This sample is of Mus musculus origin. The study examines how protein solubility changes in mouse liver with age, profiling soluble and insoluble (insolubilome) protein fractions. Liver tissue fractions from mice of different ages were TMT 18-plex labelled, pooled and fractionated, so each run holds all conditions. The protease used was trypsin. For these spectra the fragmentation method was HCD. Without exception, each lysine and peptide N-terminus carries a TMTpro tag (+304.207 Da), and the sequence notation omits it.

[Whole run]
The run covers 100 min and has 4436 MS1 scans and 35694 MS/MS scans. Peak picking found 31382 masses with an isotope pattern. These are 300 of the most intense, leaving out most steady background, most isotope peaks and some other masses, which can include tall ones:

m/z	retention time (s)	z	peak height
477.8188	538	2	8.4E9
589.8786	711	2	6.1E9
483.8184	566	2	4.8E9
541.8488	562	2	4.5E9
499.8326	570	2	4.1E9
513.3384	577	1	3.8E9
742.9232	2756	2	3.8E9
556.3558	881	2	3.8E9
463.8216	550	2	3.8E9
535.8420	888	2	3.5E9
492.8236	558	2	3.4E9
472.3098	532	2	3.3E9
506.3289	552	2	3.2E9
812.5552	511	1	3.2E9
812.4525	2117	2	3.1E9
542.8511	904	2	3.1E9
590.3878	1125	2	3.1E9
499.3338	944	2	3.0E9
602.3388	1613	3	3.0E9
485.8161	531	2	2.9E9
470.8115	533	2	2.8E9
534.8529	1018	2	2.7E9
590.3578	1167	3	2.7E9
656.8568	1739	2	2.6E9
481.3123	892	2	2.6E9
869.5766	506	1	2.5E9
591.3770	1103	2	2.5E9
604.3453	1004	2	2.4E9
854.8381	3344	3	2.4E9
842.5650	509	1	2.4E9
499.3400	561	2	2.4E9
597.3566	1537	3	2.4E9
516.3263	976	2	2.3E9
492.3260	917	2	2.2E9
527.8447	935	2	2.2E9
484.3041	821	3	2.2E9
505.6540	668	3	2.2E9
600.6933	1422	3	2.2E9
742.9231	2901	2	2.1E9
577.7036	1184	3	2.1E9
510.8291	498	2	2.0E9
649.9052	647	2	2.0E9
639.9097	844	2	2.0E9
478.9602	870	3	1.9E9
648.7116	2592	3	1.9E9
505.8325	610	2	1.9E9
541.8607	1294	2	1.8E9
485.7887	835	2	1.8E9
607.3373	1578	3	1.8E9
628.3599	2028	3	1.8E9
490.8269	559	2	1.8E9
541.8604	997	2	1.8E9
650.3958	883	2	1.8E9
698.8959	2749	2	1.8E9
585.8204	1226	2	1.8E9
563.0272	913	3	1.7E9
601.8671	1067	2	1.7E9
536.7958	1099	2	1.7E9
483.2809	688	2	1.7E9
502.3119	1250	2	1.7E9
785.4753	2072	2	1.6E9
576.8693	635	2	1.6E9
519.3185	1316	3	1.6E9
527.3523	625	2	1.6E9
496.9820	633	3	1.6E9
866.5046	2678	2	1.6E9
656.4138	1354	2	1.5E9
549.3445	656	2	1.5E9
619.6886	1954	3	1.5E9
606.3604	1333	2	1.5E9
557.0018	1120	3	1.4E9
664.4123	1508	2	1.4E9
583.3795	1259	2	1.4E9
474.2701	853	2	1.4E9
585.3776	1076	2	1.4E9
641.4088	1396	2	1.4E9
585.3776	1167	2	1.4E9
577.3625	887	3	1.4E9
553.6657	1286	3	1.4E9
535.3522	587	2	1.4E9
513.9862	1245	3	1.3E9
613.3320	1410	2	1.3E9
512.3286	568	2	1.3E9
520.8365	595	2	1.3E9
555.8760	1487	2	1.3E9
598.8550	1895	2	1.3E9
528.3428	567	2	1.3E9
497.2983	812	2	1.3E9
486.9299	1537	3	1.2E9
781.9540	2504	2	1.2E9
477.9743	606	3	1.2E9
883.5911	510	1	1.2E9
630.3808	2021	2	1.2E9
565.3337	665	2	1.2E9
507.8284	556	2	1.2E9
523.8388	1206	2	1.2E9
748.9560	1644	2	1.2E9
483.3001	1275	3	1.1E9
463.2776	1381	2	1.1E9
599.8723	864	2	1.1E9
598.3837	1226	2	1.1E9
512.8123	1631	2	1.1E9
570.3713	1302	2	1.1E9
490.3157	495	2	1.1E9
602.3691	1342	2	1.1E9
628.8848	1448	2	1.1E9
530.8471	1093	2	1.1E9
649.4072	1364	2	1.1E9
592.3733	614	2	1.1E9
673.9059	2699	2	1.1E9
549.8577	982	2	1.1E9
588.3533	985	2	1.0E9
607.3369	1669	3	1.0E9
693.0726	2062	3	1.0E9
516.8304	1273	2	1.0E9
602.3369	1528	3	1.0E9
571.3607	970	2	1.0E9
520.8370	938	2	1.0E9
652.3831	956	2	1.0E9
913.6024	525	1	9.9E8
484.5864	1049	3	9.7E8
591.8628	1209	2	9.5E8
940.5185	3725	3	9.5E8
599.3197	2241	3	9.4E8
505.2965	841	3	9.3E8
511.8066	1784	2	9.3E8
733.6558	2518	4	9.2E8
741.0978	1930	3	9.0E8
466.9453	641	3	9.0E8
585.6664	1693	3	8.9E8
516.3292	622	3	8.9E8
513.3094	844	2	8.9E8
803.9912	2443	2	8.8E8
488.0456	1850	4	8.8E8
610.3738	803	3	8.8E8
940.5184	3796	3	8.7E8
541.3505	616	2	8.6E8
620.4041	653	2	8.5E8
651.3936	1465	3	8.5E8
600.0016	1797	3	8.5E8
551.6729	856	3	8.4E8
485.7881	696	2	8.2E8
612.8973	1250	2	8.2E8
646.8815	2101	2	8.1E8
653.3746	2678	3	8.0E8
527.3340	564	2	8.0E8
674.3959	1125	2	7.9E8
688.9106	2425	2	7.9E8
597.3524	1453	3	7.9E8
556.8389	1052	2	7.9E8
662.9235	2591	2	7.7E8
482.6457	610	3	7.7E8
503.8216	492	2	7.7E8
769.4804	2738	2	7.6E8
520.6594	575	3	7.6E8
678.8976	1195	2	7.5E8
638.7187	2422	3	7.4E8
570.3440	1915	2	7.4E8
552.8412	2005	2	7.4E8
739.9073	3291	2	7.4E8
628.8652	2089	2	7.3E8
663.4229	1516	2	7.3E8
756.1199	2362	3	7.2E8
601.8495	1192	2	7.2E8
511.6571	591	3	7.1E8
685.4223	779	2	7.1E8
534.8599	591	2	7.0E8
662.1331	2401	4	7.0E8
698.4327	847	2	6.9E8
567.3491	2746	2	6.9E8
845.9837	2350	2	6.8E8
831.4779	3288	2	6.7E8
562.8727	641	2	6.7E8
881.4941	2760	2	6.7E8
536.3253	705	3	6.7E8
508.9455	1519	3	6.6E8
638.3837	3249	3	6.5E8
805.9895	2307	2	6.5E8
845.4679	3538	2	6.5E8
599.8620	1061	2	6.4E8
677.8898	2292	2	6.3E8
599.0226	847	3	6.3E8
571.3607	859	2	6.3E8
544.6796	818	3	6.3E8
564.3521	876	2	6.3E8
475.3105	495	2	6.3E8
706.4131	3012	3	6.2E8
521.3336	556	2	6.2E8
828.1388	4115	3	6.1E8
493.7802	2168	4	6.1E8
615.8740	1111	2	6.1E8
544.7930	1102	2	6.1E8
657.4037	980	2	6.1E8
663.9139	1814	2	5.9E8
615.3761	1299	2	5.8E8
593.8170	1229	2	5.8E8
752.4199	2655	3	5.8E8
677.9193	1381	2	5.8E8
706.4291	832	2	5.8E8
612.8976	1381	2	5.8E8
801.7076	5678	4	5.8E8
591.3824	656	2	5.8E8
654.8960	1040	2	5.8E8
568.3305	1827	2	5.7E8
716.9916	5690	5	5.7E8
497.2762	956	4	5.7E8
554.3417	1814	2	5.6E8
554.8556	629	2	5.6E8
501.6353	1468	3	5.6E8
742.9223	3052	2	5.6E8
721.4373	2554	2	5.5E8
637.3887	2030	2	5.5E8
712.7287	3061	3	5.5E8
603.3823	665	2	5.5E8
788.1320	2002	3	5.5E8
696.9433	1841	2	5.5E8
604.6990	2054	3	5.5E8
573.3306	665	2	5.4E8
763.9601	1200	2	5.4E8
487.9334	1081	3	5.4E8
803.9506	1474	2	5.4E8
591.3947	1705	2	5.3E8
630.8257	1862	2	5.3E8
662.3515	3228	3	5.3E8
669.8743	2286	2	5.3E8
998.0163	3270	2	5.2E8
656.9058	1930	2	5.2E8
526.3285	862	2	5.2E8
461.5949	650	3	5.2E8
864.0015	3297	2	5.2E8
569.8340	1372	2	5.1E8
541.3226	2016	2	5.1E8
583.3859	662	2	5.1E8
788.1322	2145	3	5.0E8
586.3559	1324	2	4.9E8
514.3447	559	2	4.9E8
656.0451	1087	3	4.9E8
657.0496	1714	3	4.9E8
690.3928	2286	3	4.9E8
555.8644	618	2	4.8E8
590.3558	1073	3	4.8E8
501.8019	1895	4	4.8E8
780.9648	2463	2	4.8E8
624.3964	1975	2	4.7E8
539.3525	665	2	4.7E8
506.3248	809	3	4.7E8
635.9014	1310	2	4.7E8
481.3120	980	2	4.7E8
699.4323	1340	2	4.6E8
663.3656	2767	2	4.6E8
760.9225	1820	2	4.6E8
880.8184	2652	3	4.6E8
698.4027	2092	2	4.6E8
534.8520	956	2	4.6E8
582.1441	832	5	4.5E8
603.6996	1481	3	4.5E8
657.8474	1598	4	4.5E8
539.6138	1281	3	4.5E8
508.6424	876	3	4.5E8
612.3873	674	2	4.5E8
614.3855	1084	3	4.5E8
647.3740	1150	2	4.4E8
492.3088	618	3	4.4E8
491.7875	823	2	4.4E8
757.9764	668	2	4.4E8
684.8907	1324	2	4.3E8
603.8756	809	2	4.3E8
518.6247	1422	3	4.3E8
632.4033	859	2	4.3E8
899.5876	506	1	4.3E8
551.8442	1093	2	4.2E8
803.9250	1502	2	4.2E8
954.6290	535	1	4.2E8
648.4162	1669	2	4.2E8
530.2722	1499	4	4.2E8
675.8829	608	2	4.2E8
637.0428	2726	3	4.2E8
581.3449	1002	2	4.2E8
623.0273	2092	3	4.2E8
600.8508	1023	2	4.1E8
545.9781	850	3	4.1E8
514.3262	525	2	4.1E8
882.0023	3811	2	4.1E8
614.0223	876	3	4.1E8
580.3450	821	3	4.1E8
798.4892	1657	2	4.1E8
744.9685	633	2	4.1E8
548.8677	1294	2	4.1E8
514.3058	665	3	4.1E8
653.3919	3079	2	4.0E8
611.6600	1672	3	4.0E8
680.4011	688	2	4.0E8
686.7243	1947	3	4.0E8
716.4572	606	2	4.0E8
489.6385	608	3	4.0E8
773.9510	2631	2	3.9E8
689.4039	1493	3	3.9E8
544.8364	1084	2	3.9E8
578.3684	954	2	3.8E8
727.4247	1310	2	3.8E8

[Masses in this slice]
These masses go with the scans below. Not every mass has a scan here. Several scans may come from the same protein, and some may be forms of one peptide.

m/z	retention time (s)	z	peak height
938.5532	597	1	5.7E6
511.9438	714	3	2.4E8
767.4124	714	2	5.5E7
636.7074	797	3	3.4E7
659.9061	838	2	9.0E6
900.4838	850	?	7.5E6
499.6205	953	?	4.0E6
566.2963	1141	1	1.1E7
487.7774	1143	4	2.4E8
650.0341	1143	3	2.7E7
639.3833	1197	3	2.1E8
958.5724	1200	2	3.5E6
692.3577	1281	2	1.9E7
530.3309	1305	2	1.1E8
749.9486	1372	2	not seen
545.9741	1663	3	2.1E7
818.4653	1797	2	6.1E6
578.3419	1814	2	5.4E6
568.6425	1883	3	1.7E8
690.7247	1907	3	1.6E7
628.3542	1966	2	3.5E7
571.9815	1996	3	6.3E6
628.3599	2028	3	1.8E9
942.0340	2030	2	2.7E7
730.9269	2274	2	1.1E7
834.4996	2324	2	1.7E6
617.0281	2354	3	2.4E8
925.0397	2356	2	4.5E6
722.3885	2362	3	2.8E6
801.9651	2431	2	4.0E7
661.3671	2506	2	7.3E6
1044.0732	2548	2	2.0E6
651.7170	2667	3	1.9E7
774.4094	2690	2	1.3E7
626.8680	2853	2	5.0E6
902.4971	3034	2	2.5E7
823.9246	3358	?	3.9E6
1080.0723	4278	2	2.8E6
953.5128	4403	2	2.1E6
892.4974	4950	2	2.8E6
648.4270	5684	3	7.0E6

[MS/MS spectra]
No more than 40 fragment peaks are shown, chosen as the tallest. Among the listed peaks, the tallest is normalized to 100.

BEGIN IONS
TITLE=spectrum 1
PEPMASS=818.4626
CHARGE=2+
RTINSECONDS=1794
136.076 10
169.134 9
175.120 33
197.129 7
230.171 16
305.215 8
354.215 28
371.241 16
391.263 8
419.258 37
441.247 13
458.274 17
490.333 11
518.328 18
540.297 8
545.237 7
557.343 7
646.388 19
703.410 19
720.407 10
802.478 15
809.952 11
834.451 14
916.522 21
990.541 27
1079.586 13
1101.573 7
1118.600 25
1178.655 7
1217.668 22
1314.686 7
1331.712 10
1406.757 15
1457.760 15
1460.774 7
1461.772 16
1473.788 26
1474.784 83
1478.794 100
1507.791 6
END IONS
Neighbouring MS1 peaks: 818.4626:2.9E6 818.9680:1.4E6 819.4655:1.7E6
Sequence: NVQGVNYVSPVR
Match confidence: secure
From: Dipeptidyl peptidase 1 (Ctsc, P97821)
Marked peaks: 136.076 is immonium Y, 169.134 is internal-PV-CO, 175.120 is y1, 197.129 is internal-PV, 305.215 is tag ion, 354.215 is y3-NH3, 371.241 is y3, 391.263 is a1, 419.258 is b1, 441.247 is y4-NH3, 458.274 is y4, 490.333 is a2, 518.328 is b2, 557.343 is y5, 646.388 is b3, 703.410 is b4, 720.407 is y6, 802.478 is b5, 809.952 is precursor-NH3^2, 834.451 is y7, 916.522 is b6, 990.541 is y9, 1079.586 is b7, 1101.573 is y10-NH3, 1118.600 is y10, 1178.655 is b8, 1217.668 is y11

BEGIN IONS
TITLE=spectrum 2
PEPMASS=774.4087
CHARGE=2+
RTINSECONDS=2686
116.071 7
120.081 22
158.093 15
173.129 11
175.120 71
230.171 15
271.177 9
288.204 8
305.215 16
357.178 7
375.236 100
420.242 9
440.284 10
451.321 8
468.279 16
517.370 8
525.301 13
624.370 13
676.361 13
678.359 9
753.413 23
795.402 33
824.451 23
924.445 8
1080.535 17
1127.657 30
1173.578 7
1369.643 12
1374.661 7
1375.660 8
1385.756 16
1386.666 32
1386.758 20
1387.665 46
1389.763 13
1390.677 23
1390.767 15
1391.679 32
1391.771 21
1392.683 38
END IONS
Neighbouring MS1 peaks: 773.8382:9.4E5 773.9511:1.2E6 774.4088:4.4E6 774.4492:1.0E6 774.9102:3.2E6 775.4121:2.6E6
Sequence: YGVEAFSDSLR
Match confidence: secure
From: Retinol dehydrogenase 7 (Rdh7, O88451) (or a close relative)
Marked peaks: 120.081 is immonium F, 158.093 is y1-NH3, 175.120 is y1, 271.177 is y2-NH3, 288.204 is y2, 305.215 is tag ion, 357.178 is internal-GVEA, 375.236 is y3, 440.284 is a1, 468.279 is b1, 525.301 is b2, 624.370 is b3, 753.413 is b4, 795.402 is y7, 824.451 is b5, 924.445 is y8, 1080.535 is y10, 1173.578 is b8

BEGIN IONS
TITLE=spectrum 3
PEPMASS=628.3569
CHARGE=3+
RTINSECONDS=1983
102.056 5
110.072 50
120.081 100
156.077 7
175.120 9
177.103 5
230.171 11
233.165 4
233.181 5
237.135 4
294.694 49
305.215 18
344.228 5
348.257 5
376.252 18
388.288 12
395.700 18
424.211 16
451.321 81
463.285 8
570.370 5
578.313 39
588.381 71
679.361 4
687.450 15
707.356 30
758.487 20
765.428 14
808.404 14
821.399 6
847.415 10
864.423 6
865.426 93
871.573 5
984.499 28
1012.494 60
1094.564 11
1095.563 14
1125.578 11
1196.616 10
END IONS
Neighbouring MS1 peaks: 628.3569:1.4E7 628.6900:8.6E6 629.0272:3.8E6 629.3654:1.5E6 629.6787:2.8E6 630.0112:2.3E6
Sequence: ASDETGFIAVHK
Match confidence: secure
From: Bifunctional epoxide hydrolase 2 (Ephx2, P34914)
Marked peaks: 102.056 is immonium E, 110.072 is immonium H, 120.081 is immonium F, 237.135 is internal-VH, 294.694 is y2^2, 305.215 is tag ion, 344.228 is y3^2, 348.257 is a1, 376.252 is b1, 451.321 is y1, 463.285 is b2, 570.370 is y2-H2O, 578.313 is b3, 588.381 is y2, 679.361 is a4, 687.450 is y3, 707.356 is b4, 758.487 is y4, 808.404 is b5, 847.415 is b6-H2O, 865.426 is b6, 871.573 is y5, 984.499 is a7, 1012.494 is b7, 1125.578 is b8, 1196.616 is b9

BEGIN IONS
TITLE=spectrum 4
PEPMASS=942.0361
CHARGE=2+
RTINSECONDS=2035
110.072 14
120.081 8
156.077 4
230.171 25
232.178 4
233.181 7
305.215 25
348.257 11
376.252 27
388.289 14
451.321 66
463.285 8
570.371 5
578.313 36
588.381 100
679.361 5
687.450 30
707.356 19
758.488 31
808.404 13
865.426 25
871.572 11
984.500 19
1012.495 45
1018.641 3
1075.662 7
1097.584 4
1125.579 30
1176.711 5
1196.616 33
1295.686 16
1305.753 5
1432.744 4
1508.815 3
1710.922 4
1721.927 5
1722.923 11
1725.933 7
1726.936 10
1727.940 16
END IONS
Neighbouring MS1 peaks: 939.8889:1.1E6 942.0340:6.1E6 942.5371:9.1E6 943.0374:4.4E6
Same neutral mass as scan 3, in a different charge state. Shared peaks include that scan's b7, b8, b9, y1, y2, y3, y4 and y5.
Sequence: ASDETGFIAVHK
Match confidence: secure
From: Bifunctional epoxide hydrolase 2 (Ephx2, P34914)
Marked peaks: 110.072 is immonium H, 120.081 is immonium F, 305.215 is tag ion, 348.257 is a1, 376.252 is b1, 451.321 is y1, 463.285 is b2, 570.371 is y2-H2O, 578.313 is b3, 588.381 is y2, 679.361 is a4, 687.450 is y3, 707.356 is b4, 758.488 is y4, 808.404 is b5, 865.426 is b6, 871.572 is y5, 984.500 is a7, 1012.495 is b7, 1018.641 is y6, 1075.662 is y7, 1097.584 is a8, 1125.579 is b8, 1176.711 is y8, 1196.616 is b9, 1295.686 is b10, 1305.753 is y9, 1432.744 is b11

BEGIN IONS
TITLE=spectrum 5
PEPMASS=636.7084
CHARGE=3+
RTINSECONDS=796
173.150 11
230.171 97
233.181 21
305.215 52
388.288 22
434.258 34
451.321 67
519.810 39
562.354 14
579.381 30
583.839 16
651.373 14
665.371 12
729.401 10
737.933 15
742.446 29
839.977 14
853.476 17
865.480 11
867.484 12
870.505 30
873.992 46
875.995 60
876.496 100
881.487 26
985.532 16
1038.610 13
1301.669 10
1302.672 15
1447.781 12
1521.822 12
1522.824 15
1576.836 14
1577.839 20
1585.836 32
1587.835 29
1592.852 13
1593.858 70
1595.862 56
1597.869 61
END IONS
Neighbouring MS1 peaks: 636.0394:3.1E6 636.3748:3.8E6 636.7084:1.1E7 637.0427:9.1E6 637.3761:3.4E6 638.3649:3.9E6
Sequence: EGKDQYQK
Match confidence: secure
From: Glutathione S-transferase (Gstp3, Q8VC73)
Marked peaks: 305.215 is tag ion, 434.258 is b1, 451.321 is y1, 519.810 is b4^2, 562.354 is y2-NH3, 579.381 is y2, 583.839 is b5^2, 665.371 is b6^2, 729.401 is b7^2, 737.933 is y7^2, 742.446 is y3, 853.476 is y4-NH3, 870.505 is y4, 985.532 is y5, 1038.610 is b4

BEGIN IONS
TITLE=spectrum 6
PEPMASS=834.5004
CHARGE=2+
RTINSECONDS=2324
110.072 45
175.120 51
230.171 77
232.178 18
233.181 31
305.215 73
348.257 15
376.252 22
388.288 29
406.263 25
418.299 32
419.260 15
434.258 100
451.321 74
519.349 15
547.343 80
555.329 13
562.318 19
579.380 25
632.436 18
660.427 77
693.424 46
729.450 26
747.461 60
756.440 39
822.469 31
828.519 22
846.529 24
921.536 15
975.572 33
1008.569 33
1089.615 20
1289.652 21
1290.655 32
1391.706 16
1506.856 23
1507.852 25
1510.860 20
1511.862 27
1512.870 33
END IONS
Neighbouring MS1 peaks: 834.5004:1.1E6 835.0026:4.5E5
Sequence: ELLSVENQK
Match confidence: secure
From: CAP-Gly domain-containing linker protein 1 (Clip1, Q922J3)
Marked peaks: 305.215 is tag ion, 406.263 is a1, 434.258 is b1, 451.321 is y1, 519.349 is a2, 547.343 is b2, 579.380 is y2, 632.436 is a3, 660.427 is b3, 693.424 is y3, 729.450 is b4-H2O, 747.461 is b4, 822.469 is y4, 828.519 is b5-H2O, 846.529 is b5, 921.536 is y5, 975.572 is b6, 1008.569 is y6, 1089.615 is b7

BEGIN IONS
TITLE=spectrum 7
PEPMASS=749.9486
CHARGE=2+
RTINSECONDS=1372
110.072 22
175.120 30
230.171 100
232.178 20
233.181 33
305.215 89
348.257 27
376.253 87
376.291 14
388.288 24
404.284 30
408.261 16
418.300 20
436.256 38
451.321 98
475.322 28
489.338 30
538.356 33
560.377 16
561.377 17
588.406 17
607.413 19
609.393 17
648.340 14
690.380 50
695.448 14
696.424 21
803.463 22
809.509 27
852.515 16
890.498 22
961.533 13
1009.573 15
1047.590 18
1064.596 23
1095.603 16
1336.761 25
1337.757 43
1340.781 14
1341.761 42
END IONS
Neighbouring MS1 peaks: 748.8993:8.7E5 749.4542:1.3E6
Sequence: VGNDLSASK
Match confidence: probable
From: Interferon-induced very large GTPase 1 (Gvin1, Q80SU7)
Marked peaks: 305.215 is tag ion, 376.291 is a1, 404.284 is b1, 451.321 is y1, 538.356 is y2, 609.393 is y3, 690.380 is b4, 696.424 is y4, 803.463 is b5, 809.509 is y5, 890.498 is b6, 961.533 is b7, 1095.603 is y8

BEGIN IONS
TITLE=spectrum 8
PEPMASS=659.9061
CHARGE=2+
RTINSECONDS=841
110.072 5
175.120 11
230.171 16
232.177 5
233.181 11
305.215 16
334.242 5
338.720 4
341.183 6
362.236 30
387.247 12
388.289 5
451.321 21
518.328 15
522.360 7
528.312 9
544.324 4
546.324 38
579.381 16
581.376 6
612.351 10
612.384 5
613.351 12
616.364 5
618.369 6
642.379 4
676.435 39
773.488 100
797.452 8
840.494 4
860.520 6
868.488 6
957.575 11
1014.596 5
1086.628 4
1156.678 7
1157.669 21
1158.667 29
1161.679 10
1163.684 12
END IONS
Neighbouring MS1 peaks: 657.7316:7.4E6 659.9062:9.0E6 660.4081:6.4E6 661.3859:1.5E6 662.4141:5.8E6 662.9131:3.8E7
Sequence: GPSPPGAK
Match confidence: secure
From: ATPase WRNIP1 (Wrnip1, Q91XU0)
Marked peaks: 305.215 is tag ion, 334.242 is a1, 338.720 is y4^2, 362.236 is b1, 387.247 is y5^2, 451.321 is y1, 518.328 is a3, 522.360 is y2, 528.312 is b3-H2O, 546.324 is b3, 579.381 is y3, 676.435 is y4, 773.488 is y5, 797.452 is b6, 840.494 is a7, 860.520 is y6, 868.488 is b7, 957.575 is y7

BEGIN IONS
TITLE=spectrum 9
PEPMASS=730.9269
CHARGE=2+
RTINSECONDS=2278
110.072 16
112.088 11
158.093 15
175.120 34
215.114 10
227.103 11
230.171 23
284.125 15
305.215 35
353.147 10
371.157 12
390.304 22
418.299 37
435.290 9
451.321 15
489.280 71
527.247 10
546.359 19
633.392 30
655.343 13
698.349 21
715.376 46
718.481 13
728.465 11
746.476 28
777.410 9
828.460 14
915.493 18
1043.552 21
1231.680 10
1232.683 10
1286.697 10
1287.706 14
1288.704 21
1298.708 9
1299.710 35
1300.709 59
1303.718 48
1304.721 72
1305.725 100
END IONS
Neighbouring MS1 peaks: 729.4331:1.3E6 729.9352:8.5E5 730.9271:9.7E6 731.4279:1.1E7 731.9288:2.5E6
Sequence: LQSLPEGSLGR
Match confidence: secure
From: Ubiquinone biosynthesis protein COQ4 homolog, mitochondrial (Coq4, Q8BGB8)
Marked peaks: 112.088 is immonium R-NH3, 158.093 is y1-NH3, 175.120 is y1, 215.114 is y2-NH3, 227.103 is internal-PE, 284.125 is internal-PEG, 305.215 is tag ion, 371.157 is internal-PEGS, 390.304 is a1, 418.299 is b1, 489.280 is y5, 546.359 is b2, 633.392 is b3, 698.349 is y7-NH3, 715.376 is y7, 718.481 is a4, 728.465 is b4-H2O, 746.476 is b4, 828.460 is y8, 915.493 is y9, 1043.552 is y10

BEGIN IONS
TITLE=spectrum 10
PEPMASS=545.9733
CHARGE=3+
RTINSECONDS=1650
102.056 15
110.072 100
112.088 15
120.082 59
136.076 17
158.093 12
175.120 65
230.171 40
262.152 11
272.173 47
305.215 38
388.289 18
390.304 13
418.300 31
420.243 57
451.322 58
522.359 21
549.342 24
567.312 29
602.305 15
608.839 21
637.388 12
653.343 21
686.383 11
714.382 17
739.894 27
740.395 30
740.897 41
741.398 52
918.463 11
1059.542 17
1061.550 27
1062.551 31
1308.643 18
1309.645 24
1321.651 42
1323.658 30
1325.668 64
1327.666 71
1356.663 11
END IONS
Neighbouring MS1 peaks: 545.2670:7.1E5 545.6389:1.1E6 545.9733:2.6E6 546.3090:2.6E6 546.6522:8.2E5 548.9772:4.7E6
Sequence: DFFERDAK
Match confidence: secure
From: Serine hydrolase BPHL (Bphl, Q8R164)
Marked peaks: 102.056 is immonium E, 112.088 is immonium R-NH3, 120.082 is immonium F, 305.215 is tag ion, 420.243 is b1, 451.322 is y1, 522.359 is y2, 567.312 is b2, 608.839 is y7^2, 637.388 is y3, 686.383 is a3, 714.382 is b3

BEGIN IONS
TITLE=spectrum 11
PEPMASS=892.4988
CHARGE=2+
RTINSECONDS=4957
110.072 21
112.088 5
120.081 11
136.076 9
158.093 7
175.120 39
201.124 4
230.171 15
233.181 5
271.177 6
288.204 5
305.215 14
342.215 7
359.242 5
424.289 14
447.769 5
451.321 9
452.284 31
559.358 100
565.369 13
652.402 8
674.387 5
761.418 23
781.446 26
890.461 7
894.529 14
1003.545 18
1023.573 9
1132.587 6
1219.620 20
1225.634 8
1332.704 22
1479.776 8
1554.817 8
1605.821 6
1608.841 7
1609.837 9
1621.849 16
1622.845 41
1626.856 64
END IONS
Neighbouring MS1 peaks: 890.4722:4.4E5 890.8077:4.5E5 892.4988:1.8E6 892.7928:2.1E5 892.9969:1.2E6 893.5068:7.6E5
Sequence: FLSEIESDSLALR
Match confidence: secure
From: Hexokinase-3 (Hk3, Q3TRM8)
Marked peaks: 112.088 is immonium R-NH3, 120.081 is immonium F, 158.093 is y1-NH3, 175.120 is y1, 201.124 is internal-LS, 271.177 is y2-NH3, 288.204 is y2, 305.215 is tag ion, 342.215 is y3-NH3, 359.242 is y3, 424.289 is a1, 452.284 is b1, 559.358 is y5, 565.369 is b2, 652.402 is b3, 674.387 is y6, 761.418 is y7, 781.446 is b4, 890.461 is y8, 894.529 is b5, 1003.545 is y9, 1023.573 is b6, 1132.587 is y10, 1219.620 is y11, 1225.634 is b8, 1332.704 is y12

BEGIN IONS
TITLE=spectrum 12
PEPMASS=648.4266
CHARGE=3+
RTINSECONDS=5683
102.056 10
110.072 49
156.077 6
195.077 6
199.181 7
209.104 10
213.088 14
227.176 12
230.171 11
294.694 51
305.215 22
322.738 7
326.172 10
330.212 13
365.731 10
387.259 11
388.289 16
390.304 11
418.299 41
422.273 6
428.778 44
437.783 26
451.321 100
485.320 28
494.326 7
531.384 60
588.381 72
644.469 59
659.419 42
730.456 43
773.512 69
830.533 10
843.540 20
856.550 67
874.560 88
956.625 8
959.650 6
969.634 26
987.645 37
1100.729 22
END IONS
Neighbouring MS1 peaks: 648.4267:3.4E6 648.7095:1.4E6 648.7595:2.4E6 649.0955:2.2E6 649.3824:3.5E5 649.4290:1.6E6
Sequence: ILLETLLLAAHK
Match confidence: secure
From: Glucokinase regulatory protein (Gckr, Q91X44)
Marked peaks: 102.056 is immonium E, 110.072 is immonium H, 199.181 is internal-LL-CO, 209.104 is internal-AH, 227.176 is internal-LL, 294.694 is y2^2, 305.215 is tag ion, 330.212 is y3^2, 365.731 is y4^2, 390.304 is a1, 418.299 is b1, 422.273 is y5^2, 451.321 is y1, 531.384 is b2, 588.381 is y2, 644.469 is b3, 659.419 is y3, 730.456 is y4, 773.512 is b4, 843.540 is y5, 856.550 is b5-H2O, 874.560 is b5, 956.625 is y6, 959.650 is a6, 969.634 is b6-H2O, 987.645 is b6, 1100.729 is b7

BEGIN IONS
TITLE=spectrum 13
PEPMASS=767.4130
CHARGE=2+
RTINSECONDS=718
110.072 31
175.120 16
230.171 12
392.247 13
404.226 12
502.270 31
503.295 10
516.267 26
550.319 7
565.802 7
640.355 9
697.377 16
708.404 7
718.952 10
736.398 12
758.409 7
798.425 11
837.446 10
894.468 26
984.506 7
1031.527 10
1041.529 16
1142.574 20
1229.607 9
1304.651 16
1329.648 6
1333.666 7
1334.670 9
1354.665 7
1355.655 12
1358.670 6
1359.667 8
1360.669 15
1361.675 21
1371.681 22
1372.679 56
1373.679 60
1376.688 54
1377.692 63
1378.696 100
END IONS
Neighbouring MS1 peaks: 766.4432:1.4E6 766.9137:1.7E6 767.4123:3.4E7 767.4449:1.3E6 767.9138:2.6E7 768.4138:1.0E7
Sequence: STGWTGHVAGTR
Match confidence: secure
From: Nicotinate-nucleotide pyrophosphorylase [carboxylating] (Qprt, Q91X91)
Marked peaks: 110.072 is immonium H, 175.120 is y1, 392.247 is b1, 404.226 is y4, 503.295 is y5, 516.267 is b7^2, 550.319 is b3, 565.802 is b8^2, 640.355 is y6, 697.377 is y7, 708.404 is a4, 736.398 is b4, 758.409 is precursor-H2O^2, 798.425 is y8, 837.446 is b5, 894.468 is b6, 984.506 is y9, 1031.527 is b7, 1041.529 is y10, 1142.574 is y11

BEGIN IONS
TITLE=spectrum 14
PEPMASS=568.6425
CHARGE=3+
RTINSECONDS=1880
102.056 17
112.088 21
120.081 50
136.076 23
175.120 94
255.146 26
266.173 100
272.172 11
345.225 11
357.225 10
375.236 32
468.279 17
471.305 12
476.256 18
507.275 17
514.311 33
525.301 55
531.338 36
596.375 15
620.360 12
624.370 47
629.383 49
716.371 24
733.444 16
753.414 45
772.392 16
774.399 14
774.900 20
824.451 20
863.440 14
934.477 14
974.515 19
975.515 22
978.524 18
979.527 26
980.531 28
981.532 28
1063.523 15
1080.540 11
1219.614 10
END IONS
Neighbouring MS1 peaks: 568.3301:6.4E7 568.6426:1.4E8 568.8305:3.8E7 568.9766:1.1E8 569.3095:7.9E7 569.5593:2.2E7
Against scan 2, this peptide measures about 156.10 Da heavier. The peaks in common include scan 2's b1, b2, b3, b4, b5 and y1. Shifted by that mass: that scan's y3 to 531.338 (y4 here), y8 to 1080.540 (y9 here).
Sequence: YGVEAFSDSLRR
Match confidence: secure
From: Retinol dehydrogenase 7 (Rdh7, O88451) (or a close relative)
Marked peaks: 102.056 is immonium E, 112.088 is immonium R-NH3, 120.081 is immonium F, 136.076 is immonium Y, 175.120 is y1, 266.173 is y4^2, 357.225 is internal-SLR, 468.279 is b1, 476.256 is y8^2, 514.311 is y4-NH3, 525.301 is b2, 531.338 is y4, 596.375 is a3, 624.370 is b3, 716.371 is y6-NH3, 753.414 is b4, 824.451 is b5, 863.440 is y7-NH3, 934.477 is y8-NH3, 1063.523 is y9-NH3, 1080.540 is y9, 1219.614 is y11-NH3

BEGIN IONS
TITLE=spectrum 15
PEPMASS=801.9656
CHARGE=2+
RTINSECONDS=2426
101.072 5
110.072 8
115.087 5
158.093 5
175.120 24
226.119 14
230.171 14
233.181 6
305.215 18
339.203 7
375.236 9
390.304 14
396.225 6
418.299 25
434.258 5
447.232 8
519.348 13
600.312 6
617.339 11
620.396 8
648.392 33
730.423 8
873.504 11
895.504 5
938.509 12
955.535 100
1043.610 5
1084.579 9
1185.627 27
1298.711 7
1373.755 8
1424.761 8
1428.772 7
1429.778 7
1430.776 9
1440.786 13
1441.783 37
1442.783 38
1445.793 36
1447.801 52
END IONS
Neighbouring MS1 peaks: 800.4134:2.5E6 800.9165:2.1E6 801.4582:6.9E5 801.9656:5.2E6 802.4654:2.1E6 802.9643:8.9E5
Sequence: LTEPQLGLGSQR
Match confidence: secure
From: Stromal interaction molecule 1 (Stim1, P70302)
Marked peaks: 101.072 is immonium Q, 158.093 is y1-NH3, 175.120 is y1, 226.119 is internal-PQ, 305.215 is tag ion, 339.203 is internal-PQL, 390.304 is a1, 396.225 is internal-PQLG, 418.299 is b1, 447.232 is y4, 519.348 is b2, 600.312 is y6-NH3, 617.339 is y6, 620.396 is a3, 648.392 is b3, 730.423 is y7, 873.504 is b5, 938.509 is y9-NH3, 955.535 is y9, 1043.610 is b7, 1084.579 is y10, 1185.627 is y11

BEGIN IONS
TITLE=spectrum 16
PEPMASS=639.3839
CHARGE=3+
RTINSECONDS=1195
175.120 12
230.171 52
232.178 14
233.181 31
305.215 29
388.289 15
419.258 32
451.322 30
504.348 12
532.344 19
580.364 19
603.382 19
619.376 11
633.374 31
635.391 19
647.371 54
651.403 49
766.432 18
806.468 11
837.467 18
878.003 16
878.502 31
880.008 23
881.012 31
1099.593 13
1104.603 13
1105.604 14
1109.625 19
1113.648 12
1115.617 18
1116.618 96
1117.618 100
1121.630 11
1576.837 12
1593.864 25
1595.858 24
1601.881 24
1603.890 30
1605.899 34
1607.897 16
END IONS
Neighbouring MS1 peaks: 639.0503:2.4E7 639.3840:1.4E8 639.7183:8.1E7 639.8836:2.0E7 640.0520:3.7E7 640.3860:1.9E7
Sequence: NLDKADAEK
Match confidence: secure
From: Glucokinase regulatory protein (Gckr, Q91X44)
Marked peaks: 305.215 is tag ion, 419.258 is b1, 451.322 is y1, 504.348 is a2, 532.344 is b2, 580.364 is y2, 619.376 is a3, 633.374 is b6^2, 635.391 is y6^2, 647.371 is b3, 651.403 is y3, 766.432 is y4, 837.467 is y5

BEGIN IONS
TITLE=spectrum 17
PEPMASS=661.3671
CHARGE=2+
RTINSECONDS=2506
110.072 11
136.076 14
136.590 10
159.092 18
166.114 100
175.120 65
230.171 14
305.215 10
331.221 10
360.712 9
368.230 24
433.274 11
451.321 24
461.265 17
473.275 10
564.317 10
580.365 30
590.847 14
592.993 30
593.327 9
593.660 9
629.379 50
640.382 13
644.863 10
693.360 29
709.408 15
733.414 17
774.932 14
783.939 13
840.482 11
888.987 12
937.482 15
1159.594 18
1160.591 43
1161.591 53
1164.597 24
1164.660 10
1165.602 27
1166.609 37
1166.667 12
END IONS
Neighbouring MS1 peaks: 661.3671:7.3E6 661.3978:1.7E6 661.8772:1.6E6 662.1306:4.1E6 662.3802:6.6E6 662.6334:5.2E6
Sequence: QMEPFPLR
Match confidence: secure
From: Peptide deformylase, mitochondrial (Pdf, S4R2K0)
Marked peaks: 175.120 is y1, 305.215 is tag ion, 368.230 is y3-NH3, 433.274 is b1, 564.317 is b2, 629.379 is y5, 693.360 is b3, 937.482 is b5

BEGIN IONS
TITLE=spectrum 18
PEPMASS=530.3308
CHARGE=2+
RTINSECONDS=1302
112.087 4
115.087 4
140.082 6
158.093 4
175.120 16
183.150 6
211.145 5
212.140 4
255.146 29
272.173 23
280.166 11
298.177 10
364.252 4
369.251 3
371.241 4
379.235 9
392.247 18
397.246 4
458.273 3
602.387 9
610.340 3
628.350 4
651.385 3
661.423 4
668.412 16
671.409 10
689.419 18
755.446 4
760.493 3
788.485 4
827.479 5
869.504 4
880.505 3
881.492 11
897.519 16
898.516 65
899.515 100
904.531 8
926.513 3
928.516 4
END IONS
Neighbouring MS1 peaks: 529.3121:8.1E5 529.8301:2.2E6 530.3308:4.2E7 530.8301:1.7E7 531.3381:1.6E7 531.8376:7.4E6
Sequence: SPLSVPR
Match confidence: probable
From: Sorbin and SH3 domain-containing protein 1 (Sorbs1, Q62417) (or a close relative)
Marked peaks: 112.087 is immonium R-NH3, 158.093 is y1-NH3, 175.120 is y1, 255.146 is y2-NH3, 272.173 is y2, 280.166 is internal-PLS-H2O, 298.177 is internal-PLS, 364.252 is a1, 371.241 is y3, 392.247 is b1, 397.246 is internal-PLSV, 458.273 is y4, 602.387 is b3, 651.385 is y6-NH3, 661.423 is a4, 668.412 is y6, 671.409 is b4-H2O, 689.419 is b4, 760.493 is a5, 788.485 is b5

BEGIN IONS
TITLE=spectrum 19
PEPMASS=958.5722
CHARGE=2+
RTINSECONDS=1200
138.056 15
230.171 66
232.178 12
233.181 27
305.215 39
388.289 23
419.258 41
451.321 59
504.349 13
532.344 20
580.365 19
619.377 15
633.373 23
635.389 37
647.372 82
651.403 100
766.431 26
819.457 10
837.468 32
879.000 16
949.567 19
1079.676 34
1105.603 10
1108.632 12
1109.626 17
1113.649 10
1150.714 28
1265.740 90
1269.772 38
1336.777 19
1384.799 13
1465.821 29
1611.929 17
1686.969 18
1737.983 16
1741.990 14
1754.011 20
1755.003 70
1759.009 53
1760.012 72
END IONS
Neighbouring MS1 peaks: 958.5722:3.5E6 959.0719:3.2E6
Same neutral mass as scan 16, at another charge and at about the same time. Recurring here: scan 16's b3, b6^2, y1, y2, y3, y4, y5 and y6^2.
Sequence: NLDKADAEK
Match confidence: secure
From: Glucokinase regulatory protein (Gckr, Q91X44)
Marked peaks: 305.215 is tag ion, 419.258 is b1, 451.321 is y1, 504.349 is a2, 532.344 is b2, 580.365 is y2, 619.377 is a3, 633.373 is b6^2, 635.389 is y6^2, 647.372 is b3, 651.403 is y3, 766.431 is y4, 819.457 is y5-H2O, 837.468 is y5, 949.567 is precursor-H2O^2, 1079.676 is b4, 1150.714 is b5, 1265.740 is b6, 1269.772 is y6, 1336.777 is b7, 1384.799 is y7, 1465.821 is b8

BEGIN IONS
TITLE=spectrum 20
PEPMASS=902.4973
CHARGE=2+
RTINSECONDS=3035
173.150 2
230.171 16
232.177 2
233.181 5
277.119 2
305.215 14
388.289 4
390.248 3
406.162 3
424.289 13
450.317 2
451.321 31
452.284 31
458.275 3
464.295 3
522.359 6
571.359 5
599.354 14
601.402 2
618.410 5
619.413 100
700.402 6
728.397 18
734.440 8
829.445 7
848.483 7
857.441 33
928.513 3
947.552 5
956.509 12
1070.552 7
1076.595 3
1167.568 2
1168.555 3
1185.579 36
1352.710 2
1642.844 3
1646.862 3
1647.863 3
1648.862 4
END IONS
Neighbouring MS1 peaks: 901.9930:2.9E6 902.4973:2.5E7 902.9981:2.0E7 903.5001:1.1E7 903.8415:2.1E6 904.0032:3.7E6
Sequence: FFEEVNDPAK
Match confidence: secure
From: Very long-chain specific acyl-CoA dehydrogenase, mitochondrial (Acadvl, P50544)
Marked peaks: 277.119 is internal-FE, 305.215 is tag ion, 406.162 is internal-FEE, 424.289 is a1, 451.321 is y1, 452.284 is b1, 522.359 is y2, 571.359 is a2, 599.354 is b2, 601.402 is y3-H2O, 619.413 is y3, 700.402 is a3, 728.397 is b3, 734.440 is y4, 829.445 is a4, 848.483 is y5, 857.441 is b4, 928.513 is a5, 947.552 is y6, 956.509 is b5, 1070.552 is b6, 1076.595 is y7, 1167.568 is b7-H2O, 1168.555 is b7-NH3, 1185.579 is b7, 1352.710 is y9

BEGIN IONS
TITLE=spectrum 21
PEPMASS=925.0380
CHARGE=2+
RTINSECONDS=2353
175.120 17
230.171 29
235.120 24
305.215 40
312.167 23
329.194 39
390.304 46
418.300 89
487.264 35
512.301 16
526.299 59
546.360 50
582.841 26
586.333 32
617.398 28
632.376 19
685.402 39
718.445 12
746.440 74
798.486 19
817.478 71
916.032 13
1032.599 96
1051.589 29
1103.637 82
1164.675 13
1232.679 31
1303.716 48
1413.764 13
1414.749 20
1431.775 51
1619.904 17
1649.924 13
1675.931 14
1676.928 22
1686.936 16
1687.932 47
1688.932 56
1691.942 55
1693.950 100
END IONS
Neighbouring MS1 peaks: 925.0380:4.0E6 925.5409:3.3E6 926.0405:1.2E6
Sequence: LQAEAPHIVVGTPGR
Match confidence: secure
From: Eukaryotic initiation factor 4A-II (Eif4a2, P10630)
Marked peaks: 175.120 is y1, 235.120 is internal-PH, 305.215 is tag ion, 312.167 is y3-NH3, 329.194 is y3, 390.304 is a1, 418.300 is b1, 487.264 is y5, 526.299 is b7^2, 546.360 is b2, 582.841 is b8^2, 586.333 is y6, 617.398 is b3, 632.376 is b9^2, 685.402 is y7, 718.445 is a4, 746.440 is b4, 798.486 is y8, 817.478 is b5, 916.032 is precursor-H2O^2, 1032.599 is y10, 1051.589 is b7, 1103.637 is y11, 1164.675 is b8, 1232.679 is y12, 1303.716 is y13, 1413.764 is y14-H2O, 1414.749 is y14-NH3, 1431.775 is y14

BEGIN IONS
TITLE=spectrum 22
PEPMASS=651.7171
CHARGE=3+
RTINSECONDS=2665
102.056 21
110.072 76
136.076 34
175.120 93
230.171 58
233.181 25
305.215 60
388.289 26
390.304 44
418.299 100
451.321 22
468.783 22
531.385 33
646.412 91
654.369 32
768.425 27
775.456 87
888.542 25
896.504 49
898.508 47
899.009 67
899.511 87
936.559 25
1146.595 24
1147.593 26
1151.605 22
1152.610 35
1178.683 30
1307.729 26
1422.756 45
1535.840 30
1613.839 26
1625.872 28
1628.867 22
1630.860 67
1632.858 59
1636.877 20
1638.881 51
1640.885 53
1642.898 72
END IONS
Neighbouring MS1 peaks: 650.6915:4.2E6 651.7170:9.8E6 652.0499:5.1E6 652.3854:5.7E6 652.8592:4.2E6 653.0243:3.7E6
Sequence: LIDELENSQKR
Match confidence: secure
From: Kinesin-like protein KIF21A (Kif21a, Q9QXL2)
Marked peaks: 102.056 is immonium E, 175.120 is y1, 305.215 is tag ion, 390.304 is a1, 418.299 is b1, 468.783 is y5^2, 531.385 is b2, 646.412 is b3, 654.369 is y8^2, 768.425 is y10^2, 775.456 is b4, 888.542 is b5, 936.559 is y5, 1178.683 is y7, 1307.729 is y8, 1422.756 is y9, 1535.840 is y10

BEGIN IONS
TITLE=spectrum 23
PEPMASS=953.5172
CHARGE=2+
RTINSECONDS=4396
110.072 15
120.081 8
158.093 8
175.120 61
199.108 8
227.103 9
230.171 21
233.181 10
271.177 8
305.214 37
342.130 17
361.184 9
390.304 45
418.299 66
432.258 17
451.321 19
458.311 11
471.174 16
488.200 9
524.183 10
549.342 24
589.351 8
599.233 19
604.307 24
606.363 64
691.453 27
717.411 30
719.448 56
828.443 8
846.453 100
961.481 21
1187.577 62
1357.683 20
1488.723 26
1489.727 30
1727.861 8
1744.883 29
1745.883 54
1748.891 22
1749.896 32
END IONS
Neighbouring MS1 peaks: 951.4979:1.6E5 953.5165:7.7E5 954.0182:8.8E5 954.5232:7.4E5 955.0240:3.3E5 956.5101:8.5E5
Sequence: IMGIPEDEQMGLLR
Match confidence: secure
From: Myosin-9 (Myh9, Q8VDD5)
Marked peaks: 158.093 is y1-NH3, 175.120 is y1, 199.108 is internal-PE-CO, 227.103 is internal-PE, 271.177 is y2-NH3, 305.214 is tag ion, 342.130 is internal-PED, 390.304 is a1, 418.299 is b1, 458.311 is y4, 471.174 is internal-PEDE, 549.342 is b2, 589.351 is y5, 599.233 is internal-PEDEQ, 606.363 is b3, 691.453 is a4, 717.411 is y6, 719.448 is b4, 828.443 is y7-H2O, 846.453 is y7, 961.481 is y8, 1187.577 is y10, 1357.683 is y12, 1488.723 is y13, 1489.727 is y13+i

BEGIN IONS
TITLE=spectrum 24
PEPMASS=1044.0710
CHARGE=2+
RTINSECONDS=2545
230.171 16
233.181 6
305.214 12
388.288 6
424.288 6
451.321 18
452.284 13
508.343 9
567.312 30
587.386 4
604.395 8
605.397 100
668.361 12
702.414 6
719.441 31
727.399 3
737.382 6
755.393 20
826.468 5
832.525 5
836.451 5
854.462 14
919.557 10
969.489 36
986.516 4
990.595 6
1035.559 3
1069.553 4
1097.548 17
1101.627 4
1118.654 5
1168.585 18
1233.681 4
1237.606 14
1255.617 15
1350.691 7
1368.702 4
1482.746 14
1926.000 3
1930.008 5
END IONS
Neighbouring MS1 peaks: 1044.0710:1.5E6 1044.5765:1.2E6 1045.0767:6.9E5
Sequence: FDTSVDQASINPGK
Match confidence: secure
From: Hexokinase-3 (Hk3, Q3TRM8)
Marked peaks: 305.214 is tag ion, 424.288 is a1, 451.321 is y1, 452.284 is b1, 508.343 is y2, 567.312 is b2, 587.386 is y3-H2O, 605.397 is y3, 668.361 is b3, 702.414 is y4-NH3, 719.441 is y4, 727.399 is a4, 737.382 is b4-H2O, 755.393 is b4, 826.468 is a5, 832.525 is y5, 836.451 is b5-H2O, 854.462 is b5, 919.557 is y6, 969.489 is b6, 990.595 is y7, 1035.559 is precursor-NH3^2, 1069.553 is a7, 1097.548 is b7, 1101.627 is y8-NH3, 1118.654 is y8, 1168.585 is b8, 1233.681 is y9, 1237.606 is b9-H2O, 1255.617 is b9, 1350.691 is b10-H2O, 1368.702 is b10, 1482.746 is b11

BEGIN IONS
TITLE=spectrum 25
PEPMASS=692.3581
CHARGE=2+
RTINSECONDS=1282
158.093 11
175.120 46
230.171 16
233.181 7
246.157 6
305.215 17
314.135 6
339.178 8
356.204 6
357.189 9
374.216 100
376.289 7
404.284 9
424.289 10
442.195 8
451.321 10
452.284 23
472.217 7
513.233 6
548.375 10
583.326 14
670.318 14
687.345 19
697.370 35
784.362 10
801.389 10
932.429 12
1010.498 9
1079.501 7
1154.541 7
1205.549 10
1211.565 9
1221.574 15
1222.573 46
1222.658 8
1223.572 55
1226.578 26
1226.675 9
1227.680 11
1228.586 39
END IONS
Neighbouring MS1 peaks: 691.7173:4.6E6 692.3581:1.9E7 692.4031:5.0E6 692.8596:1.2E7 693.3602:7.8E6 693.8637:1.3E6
Sequence: FMNPTDQAR
Match confidence: secure
From: WW domain-binding protein 11 (Wbp11, Q923D5)
Marked peaks: 158.093 is y1-NH3, 175.120 is y1, 246.157 is y2, 305.215 is tag ion, 314.135 is internal-PTD, 356.204 is y3-H2O, 357.189 is y3-NH3, 374.216 is y3, 424.289 is a1, 442.195 is internal-PTDQ, 452.284 is b1, 472.217 is y4-NH3, 513.233 is internal-PTDQA, 583.326 is b2, 670.318 is y6-NH3, 687.345 is y6, 697.370 is b3, 784.362 is y7-NH3, 801.389 is y7, 932.429 is y8, 1010.498 is b6

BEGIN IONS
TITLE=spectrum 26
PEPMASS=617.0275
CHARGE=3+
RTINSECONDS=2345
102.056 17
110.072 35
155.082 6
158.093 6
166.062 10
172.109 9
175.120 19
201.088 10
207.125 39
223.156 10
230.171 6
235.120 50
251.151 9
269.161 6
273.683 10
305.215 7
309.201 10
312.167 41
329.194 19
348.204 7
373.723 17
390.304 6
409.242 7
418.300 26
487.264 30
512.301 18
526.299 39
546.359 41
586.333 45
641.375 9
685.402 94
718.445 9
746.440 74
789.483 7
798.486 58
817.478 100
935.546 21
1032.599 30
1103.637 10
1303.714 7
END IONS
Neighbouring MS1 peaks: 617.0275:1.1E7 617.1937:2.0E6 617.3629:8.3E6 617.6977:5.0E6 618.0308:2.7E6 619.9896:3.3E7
The same neutral mass as scan 21, in a different charge state and at about the same time. Recurring here: that scan's y3, y5, y6, y7, y8, y10, y11 and y13.
Sequence: LQAEAPHIVVGTPGR
Match confidence: secure
From: Eukaryotic initiation factor 4A-II (Eif4a2, P10630)
Marked peaks: 102.056 is immonium E, 110.072 is immonium H, 155.082 is internal-PG, 158.093 is y1-NH3, 175.120 is y1, 201.088 is internal-AE, 207.125 is internal-PH-CO, 223.156 is internal-HI-CO, 235.120 is internal-PH, 251.151 is internal-HI, 305.215 is tag ion, 312.167 is y3-NH3, 329.194 is y3, 348.204 is internal-PHI, 390.304 is a1, 418.300 is b1, 487.264 is y5, 526.299 is b7^2, 546.359 is b2, 586.333 is y6, 685.402 is y7, 718.445 is a4, 746.440 is b4, 789.483 is a5, 798.486 is y8, 817.478 is b5, 935.546 is y9, 1032.599 is y10, 1103.637 is y11, 1303.714 is y13

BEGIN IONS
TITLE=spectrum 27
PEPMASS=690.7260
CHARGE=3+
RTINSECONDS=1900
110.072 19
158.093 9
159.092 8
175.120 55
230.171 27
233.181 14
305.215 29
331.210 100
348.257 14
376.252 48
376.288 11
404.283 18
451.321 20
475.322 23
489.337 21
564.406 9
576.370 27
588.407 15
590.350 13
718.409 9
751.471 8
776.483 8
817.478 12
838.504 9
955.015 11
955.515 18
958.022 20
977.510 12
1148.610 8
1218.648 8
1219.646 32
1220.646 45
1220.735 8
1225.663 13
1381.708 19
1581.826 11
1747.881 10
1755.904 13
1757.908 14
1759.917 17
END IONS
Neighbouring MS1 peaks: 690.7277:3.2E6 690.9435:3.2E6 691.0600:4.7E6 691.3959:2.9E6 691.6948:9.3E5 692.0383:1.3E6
Sequence: AISISENEEWKR
Match confidence: secure
From: Cytochrome P450 3A13 (Cyp3a13, Q64464)
Marked peaks: 158.093 is y1-NH3, 159.092 is immonium W, 175.120 is y1, 305.215 is tag ion, 348.257 is a1, 376.252 is b1, 489.337 is b2, 576.370 is b3, 776.483 is b5, 1148.610 is b8, 1381.708 is y8, 1581.826 is y10

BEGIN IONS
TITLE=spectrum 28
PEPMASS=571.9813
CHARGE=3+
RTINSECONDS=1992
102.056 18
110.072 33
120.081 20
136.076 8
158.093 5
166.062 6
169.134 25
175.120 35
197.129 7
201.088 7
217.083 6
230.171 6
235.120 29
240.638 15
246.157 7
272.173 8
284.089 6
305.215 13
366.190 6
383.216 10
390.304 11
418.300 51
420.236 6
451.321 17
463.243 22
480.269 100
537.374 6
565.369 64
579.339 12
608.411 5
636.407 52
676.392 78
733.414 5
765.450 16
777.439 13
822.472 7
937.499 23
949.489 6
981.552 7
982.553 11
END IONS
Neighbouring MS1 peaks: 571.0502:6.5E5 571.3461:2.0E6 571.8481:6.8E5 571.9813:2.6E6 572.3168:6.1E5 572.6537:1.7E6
Sequence: LFAEGDTPVPHAR
Match confidence: secure
From: Nicotinate-nucleotide pyrophosphorylase [carboxylating] (Qprt, Q91X91)
Marked peaks: 102.056 is immonium E, 110.072 is immonium H, 120.081 is immonium F, 158.093 is y1-NH3, 169.134 is internal-PV-CO, 175.120 is y1, 197.129 is internal-PV, 201.088 is internal-AE, 217.083 is internal-DT, 235.120 is internal-PH, 240.638 is y4^2, 246.157 is y2, 305.215 is tag ion, 366.190 is y3-NH3, 383.216 is y3, 390.304 is a1, 418.300 is b1, 463.243 is y4-NH3, 480.269 is y4, 537.374 is a2, 565.369 is b2, 579.339 is y5, 608.411 is a3, 636.407 is b3, 676.392 is y6, 765.450 is b4, 777.439 is y7, 822.472 is b5, 937.499 is b6, 949.489 is y9

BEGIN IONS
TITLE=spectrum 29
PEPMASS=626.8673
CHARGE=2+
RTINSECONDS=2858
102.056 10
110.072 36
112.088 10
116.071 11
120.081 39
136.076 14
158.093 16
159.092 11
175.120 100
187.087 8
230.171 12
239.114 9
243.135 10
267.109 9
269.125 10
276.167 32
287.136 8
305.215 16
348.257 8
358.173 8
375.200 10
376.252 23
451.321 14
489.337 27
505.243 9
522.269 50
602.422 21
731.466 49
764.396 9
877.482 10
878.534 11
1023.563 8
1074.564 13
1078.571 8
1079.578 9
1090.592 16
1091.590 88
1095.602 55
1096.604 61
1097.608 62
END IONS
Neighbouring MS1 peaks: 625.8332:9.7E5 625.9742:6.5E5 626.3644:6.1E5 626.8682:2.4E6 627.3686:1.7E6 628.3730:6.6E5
Sequence: AILEFAER
Match confidence: secure
From: Tyrosine-protein phosphatase non-receptor type 9 (Ptpn9, O35239)
Marked peaks: 102.056 is immonium E, 112.088 is immonium R-NH3, 120.081 is immonium F, 158.093 is y1-NH3, 175.120 is y1, 243.135 is internal-LE, 287.136 is y2-NH3, 305.215 is tag ion, 348.257 is a1, 358.173 is y3-NH3, 375.200 is y3, 376.252 is b1, 489.337 is b2, 505.243 is y4-NH3, 522.269 is y4, 602.422 is b3, 731.466 is b4, 764.396 is y6, 877.482 is y7, 878.534 is b5

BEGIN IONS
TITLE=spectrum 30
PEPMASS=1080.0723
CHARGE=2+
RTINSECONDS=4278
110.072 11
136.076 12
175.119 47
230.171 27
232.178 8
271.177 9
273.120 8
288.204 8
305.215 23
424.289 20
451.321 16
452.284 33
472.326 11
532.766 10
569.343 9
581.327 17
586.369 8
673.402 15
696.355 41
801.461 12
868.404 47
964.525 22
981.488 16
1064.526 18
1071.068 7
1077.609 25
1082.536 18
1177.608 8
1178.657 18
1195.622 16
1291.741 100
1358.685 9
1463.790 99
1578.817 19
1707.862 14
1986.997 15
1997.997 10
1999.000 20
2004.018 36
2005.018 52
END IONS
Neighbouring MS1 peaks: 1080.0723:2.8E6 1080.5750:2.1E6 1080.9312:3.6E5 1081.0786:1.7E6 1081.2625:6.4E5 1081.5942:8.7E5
Sequence: FEDGDLTLYQSNAILR
Match confidence: secure
From: Glutathione S-transferase P 2 (Gstp2, P46425) (or a close relative)
Marked peaks: 136.076 is immonium Y, 175.119 is y1, 271.177 is y2-NH3, 273.120 is internal-SNA, 288.204 is y2, 305.215 is tag ion, 424.289 is a1, 452.284 is b1, 472.326 is y4, 569.343 is y5-NH3, 581.327 is b2, 586.369 is y5, 673.402 is y6, 696.355 is b3, 801.461 is y7, 868.404 is b5, 964.525 is y8, 981.488 is b6, 1064.526 is b7-H2O, 1071.068 is precursor-H2O^2, 1077.609 is y9, 1082.536 is b7, 1177.608 is b8-H2O, 1178.657 is y10, 1195.622 is b8, 1291.741 is y11, 1358.685 is b9, 1463.790 is y13, 1578.817 is y14, 1707.862 is y15

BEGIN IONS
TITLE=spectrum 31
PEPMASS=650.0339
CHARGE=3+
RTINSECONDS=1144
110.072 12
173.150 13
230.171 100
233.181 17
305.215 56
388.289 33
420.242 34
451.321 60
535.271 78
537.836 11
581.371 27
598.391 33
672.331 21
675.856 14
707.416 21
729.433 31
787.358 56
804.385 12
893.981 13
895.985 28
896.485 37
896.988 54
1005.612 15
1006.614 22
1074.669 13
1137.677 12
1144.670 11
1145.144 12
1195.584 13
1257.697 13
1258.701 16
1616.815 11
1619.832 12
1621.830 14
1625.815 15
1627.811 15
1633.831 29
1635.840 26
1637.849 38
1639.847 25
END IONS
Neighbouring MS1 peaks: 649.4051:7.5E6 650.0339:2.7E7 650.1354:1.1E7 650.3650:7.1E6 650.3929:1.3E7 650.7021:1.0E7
Sequence: DDHDKMFK
Match confidence: secure
From: Proteasome subunit beta type-2 (Psmb2, Q9R1P3)
Marked peaks: 110.072 is immonium H, 305.215 is tag ion, 420.242 is b1, 451.321 is y1, 535.271 is b2, 581.371 is y4^2, 598.391 is y2, 672.331 is b3, 675.856 is b6^2, 707.416 is y6^2, 729.433 is y3, 787.358 is b4

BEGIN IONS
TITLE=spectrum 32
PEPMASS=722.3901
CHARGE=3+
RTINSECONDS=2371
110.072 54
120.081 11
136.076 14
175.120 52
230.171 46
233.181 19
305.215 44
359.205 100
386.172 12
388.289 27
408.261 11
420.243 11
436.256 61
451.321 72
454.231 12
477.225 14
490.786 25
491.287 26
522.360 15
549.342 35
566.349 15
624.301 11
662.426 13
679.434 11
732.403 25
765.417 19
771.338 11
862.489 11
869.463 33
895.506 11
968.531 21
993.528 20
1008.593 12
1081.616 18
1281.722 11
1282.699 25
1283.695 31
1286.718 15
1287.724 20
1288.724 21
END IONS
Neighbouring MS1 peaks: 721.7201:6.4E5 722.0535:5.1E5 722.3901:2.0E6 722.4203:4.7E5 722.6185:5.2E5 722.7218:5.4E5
Sequence: DM[+15.9949]GM[+15.9949]VTILVHNTASALR
Match confidence: secure
From: Bifunctional epoxide hydrolase 2 (Ephx2, P34914)
Marked peaks: 110.072 is immonium H, 175.120 is y1, 305.215 is tag ion, 420.243 is b1, 624.301 is b3, 732.403 is y7, 771.338 is b4, 869.463 is y8, 968.531 is y9, 1081.616 is y10

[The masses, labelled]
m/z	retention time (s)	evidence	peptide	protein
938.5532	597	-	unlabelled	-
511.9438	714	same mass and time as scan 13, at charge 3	STGWTGHVAGTR	Qprt
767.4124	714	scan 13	STGWTGHVAGTR	Qprt
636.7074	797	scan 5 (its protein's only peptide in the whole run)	EGKDQYQK	Gstp3 (rests on one peptide)
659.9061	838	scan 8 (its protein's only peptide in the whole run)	GPSPPGAK	Wrnip1 (rests on one peptide)
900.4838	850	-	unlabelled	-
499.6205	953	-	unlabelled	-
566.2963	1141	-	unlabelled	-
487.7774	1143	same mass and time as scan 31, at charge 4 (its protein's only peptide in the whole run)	DDHDKMFK	Psmb2 (rests on one peptide)
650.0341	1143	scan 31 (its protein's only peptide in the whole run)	DDHDKMFK	Psmb2 (rests on one peptide)
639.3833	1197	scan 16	NLDKADAEK	Gckr
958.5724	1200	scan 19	NLDKADAEK	Gckr
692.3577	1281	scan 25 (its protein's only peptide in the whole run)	FMNPTDQAR	Wbp11 (rests on one peptide)
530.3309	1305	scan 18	SPLSVPR	Sorbs1 (or a close relative)
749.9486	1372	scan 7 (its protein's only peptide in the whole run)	VGNDLSASK	Gvin1 (rests on one peptide)
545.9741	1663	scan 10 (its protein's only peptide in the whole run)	DFFERDAK	Bphl (rests on one peptide)
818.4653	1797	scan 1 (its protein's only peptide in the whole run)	NVQGVNYVSPVR	Ctsc (rests on one peptide)
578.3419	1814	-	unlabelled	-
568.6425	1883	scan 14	YGVEAFSDSLRR	Rdh7 (or a close relative)
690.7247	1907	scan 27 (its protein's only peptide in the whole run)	AISISENEEWKR	Cyp3a13 (rests on one peptide)
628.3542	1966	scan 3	ASDETGFIAVHK	Ephx2
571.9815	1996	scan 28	LFAEGDTPVPHAR	Qprt
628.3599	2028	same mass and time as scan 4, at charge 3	ASDETGFIAVHK	Ephx2
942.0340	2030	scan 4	ASDETGFIAVHK	Ephx2
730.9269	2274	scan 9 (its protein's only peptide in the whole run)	LQSLPEGSLGR	Coq4 (rests on one peptide)
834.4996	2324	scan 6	ELLSVENQK	Clip1
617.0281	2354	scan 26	LQAEAPHIVVGTPGR	Eif4a2
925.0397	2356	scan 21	LQAEAPHIVVGTPGR	Eif4a2
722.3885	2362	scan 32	DM[+15.9949]GM[+15.9949]VTILVHNTASALR	Ephx2
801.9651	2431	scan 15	LTEPQLGLGSQR	Stim1
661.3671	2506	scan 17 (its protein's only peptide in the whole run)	QMEPFPLR	Pdf (rests on one peptide)
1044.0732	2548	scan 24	FDTSVDQASINPGK	Hk3
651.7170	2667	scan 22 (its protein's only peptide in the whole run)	LIDELENSQKR	Kif21a (rests on one peptide)
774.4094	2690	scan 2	YGVEAFSDSLR	Rdh7 (or a close relative)
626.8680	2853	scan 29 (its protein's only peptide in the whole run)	AILEFAER	Ptpn9 (rests on one peptide)
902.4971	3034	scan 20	FFEEVNDPAK	Acadvl
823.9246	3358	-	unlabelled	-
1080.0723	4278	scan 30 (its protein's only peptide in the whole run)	FEDGDLTLYQSNAILR	Gstp2 (or a close relative) (rests on one peptide)
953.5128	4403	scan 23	IMGIPEDEQMGLLR	Myh9
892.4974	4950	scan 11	FLSEIESDSLALR	Hk3
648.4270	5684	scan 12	ILLETLLLAAHK	Gckr

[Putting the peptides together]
- Scans 2 and 14: 2 peptides of Retinol dehydrogenase 7 (Rdh7, O88451). These scans cover residues 180-191 of its 316 residues. Each could also come from a close relative.
- Scans 3, 4 and 32: 2 peptides of Bifunctional epoxide hydrolase 2 (Ephx2, P34914). These scans cover residues 195-211 and 409-420 of its 554 residues.
- Scans 11 and 24: 2 peptides of Hexokinase-3 (Hk3, Q3TRM8). These scans cover residues 730-743 and 791-803 of its 922 residues.
- Scans 12, 16 and 19: 2 peptides of Glucokinase regulatory protein (Gckr, Q91X44). These scans cover residues 40-48 and 268-279 of its 623 residues.
- Scans 13 and 28: 2 peptides of Nicotinate-nucleotide pyrophosphorylase [carboxylating] (Qprt, Q91X91). These scans cover residues 127-138 and 285-297 of its 299 residues.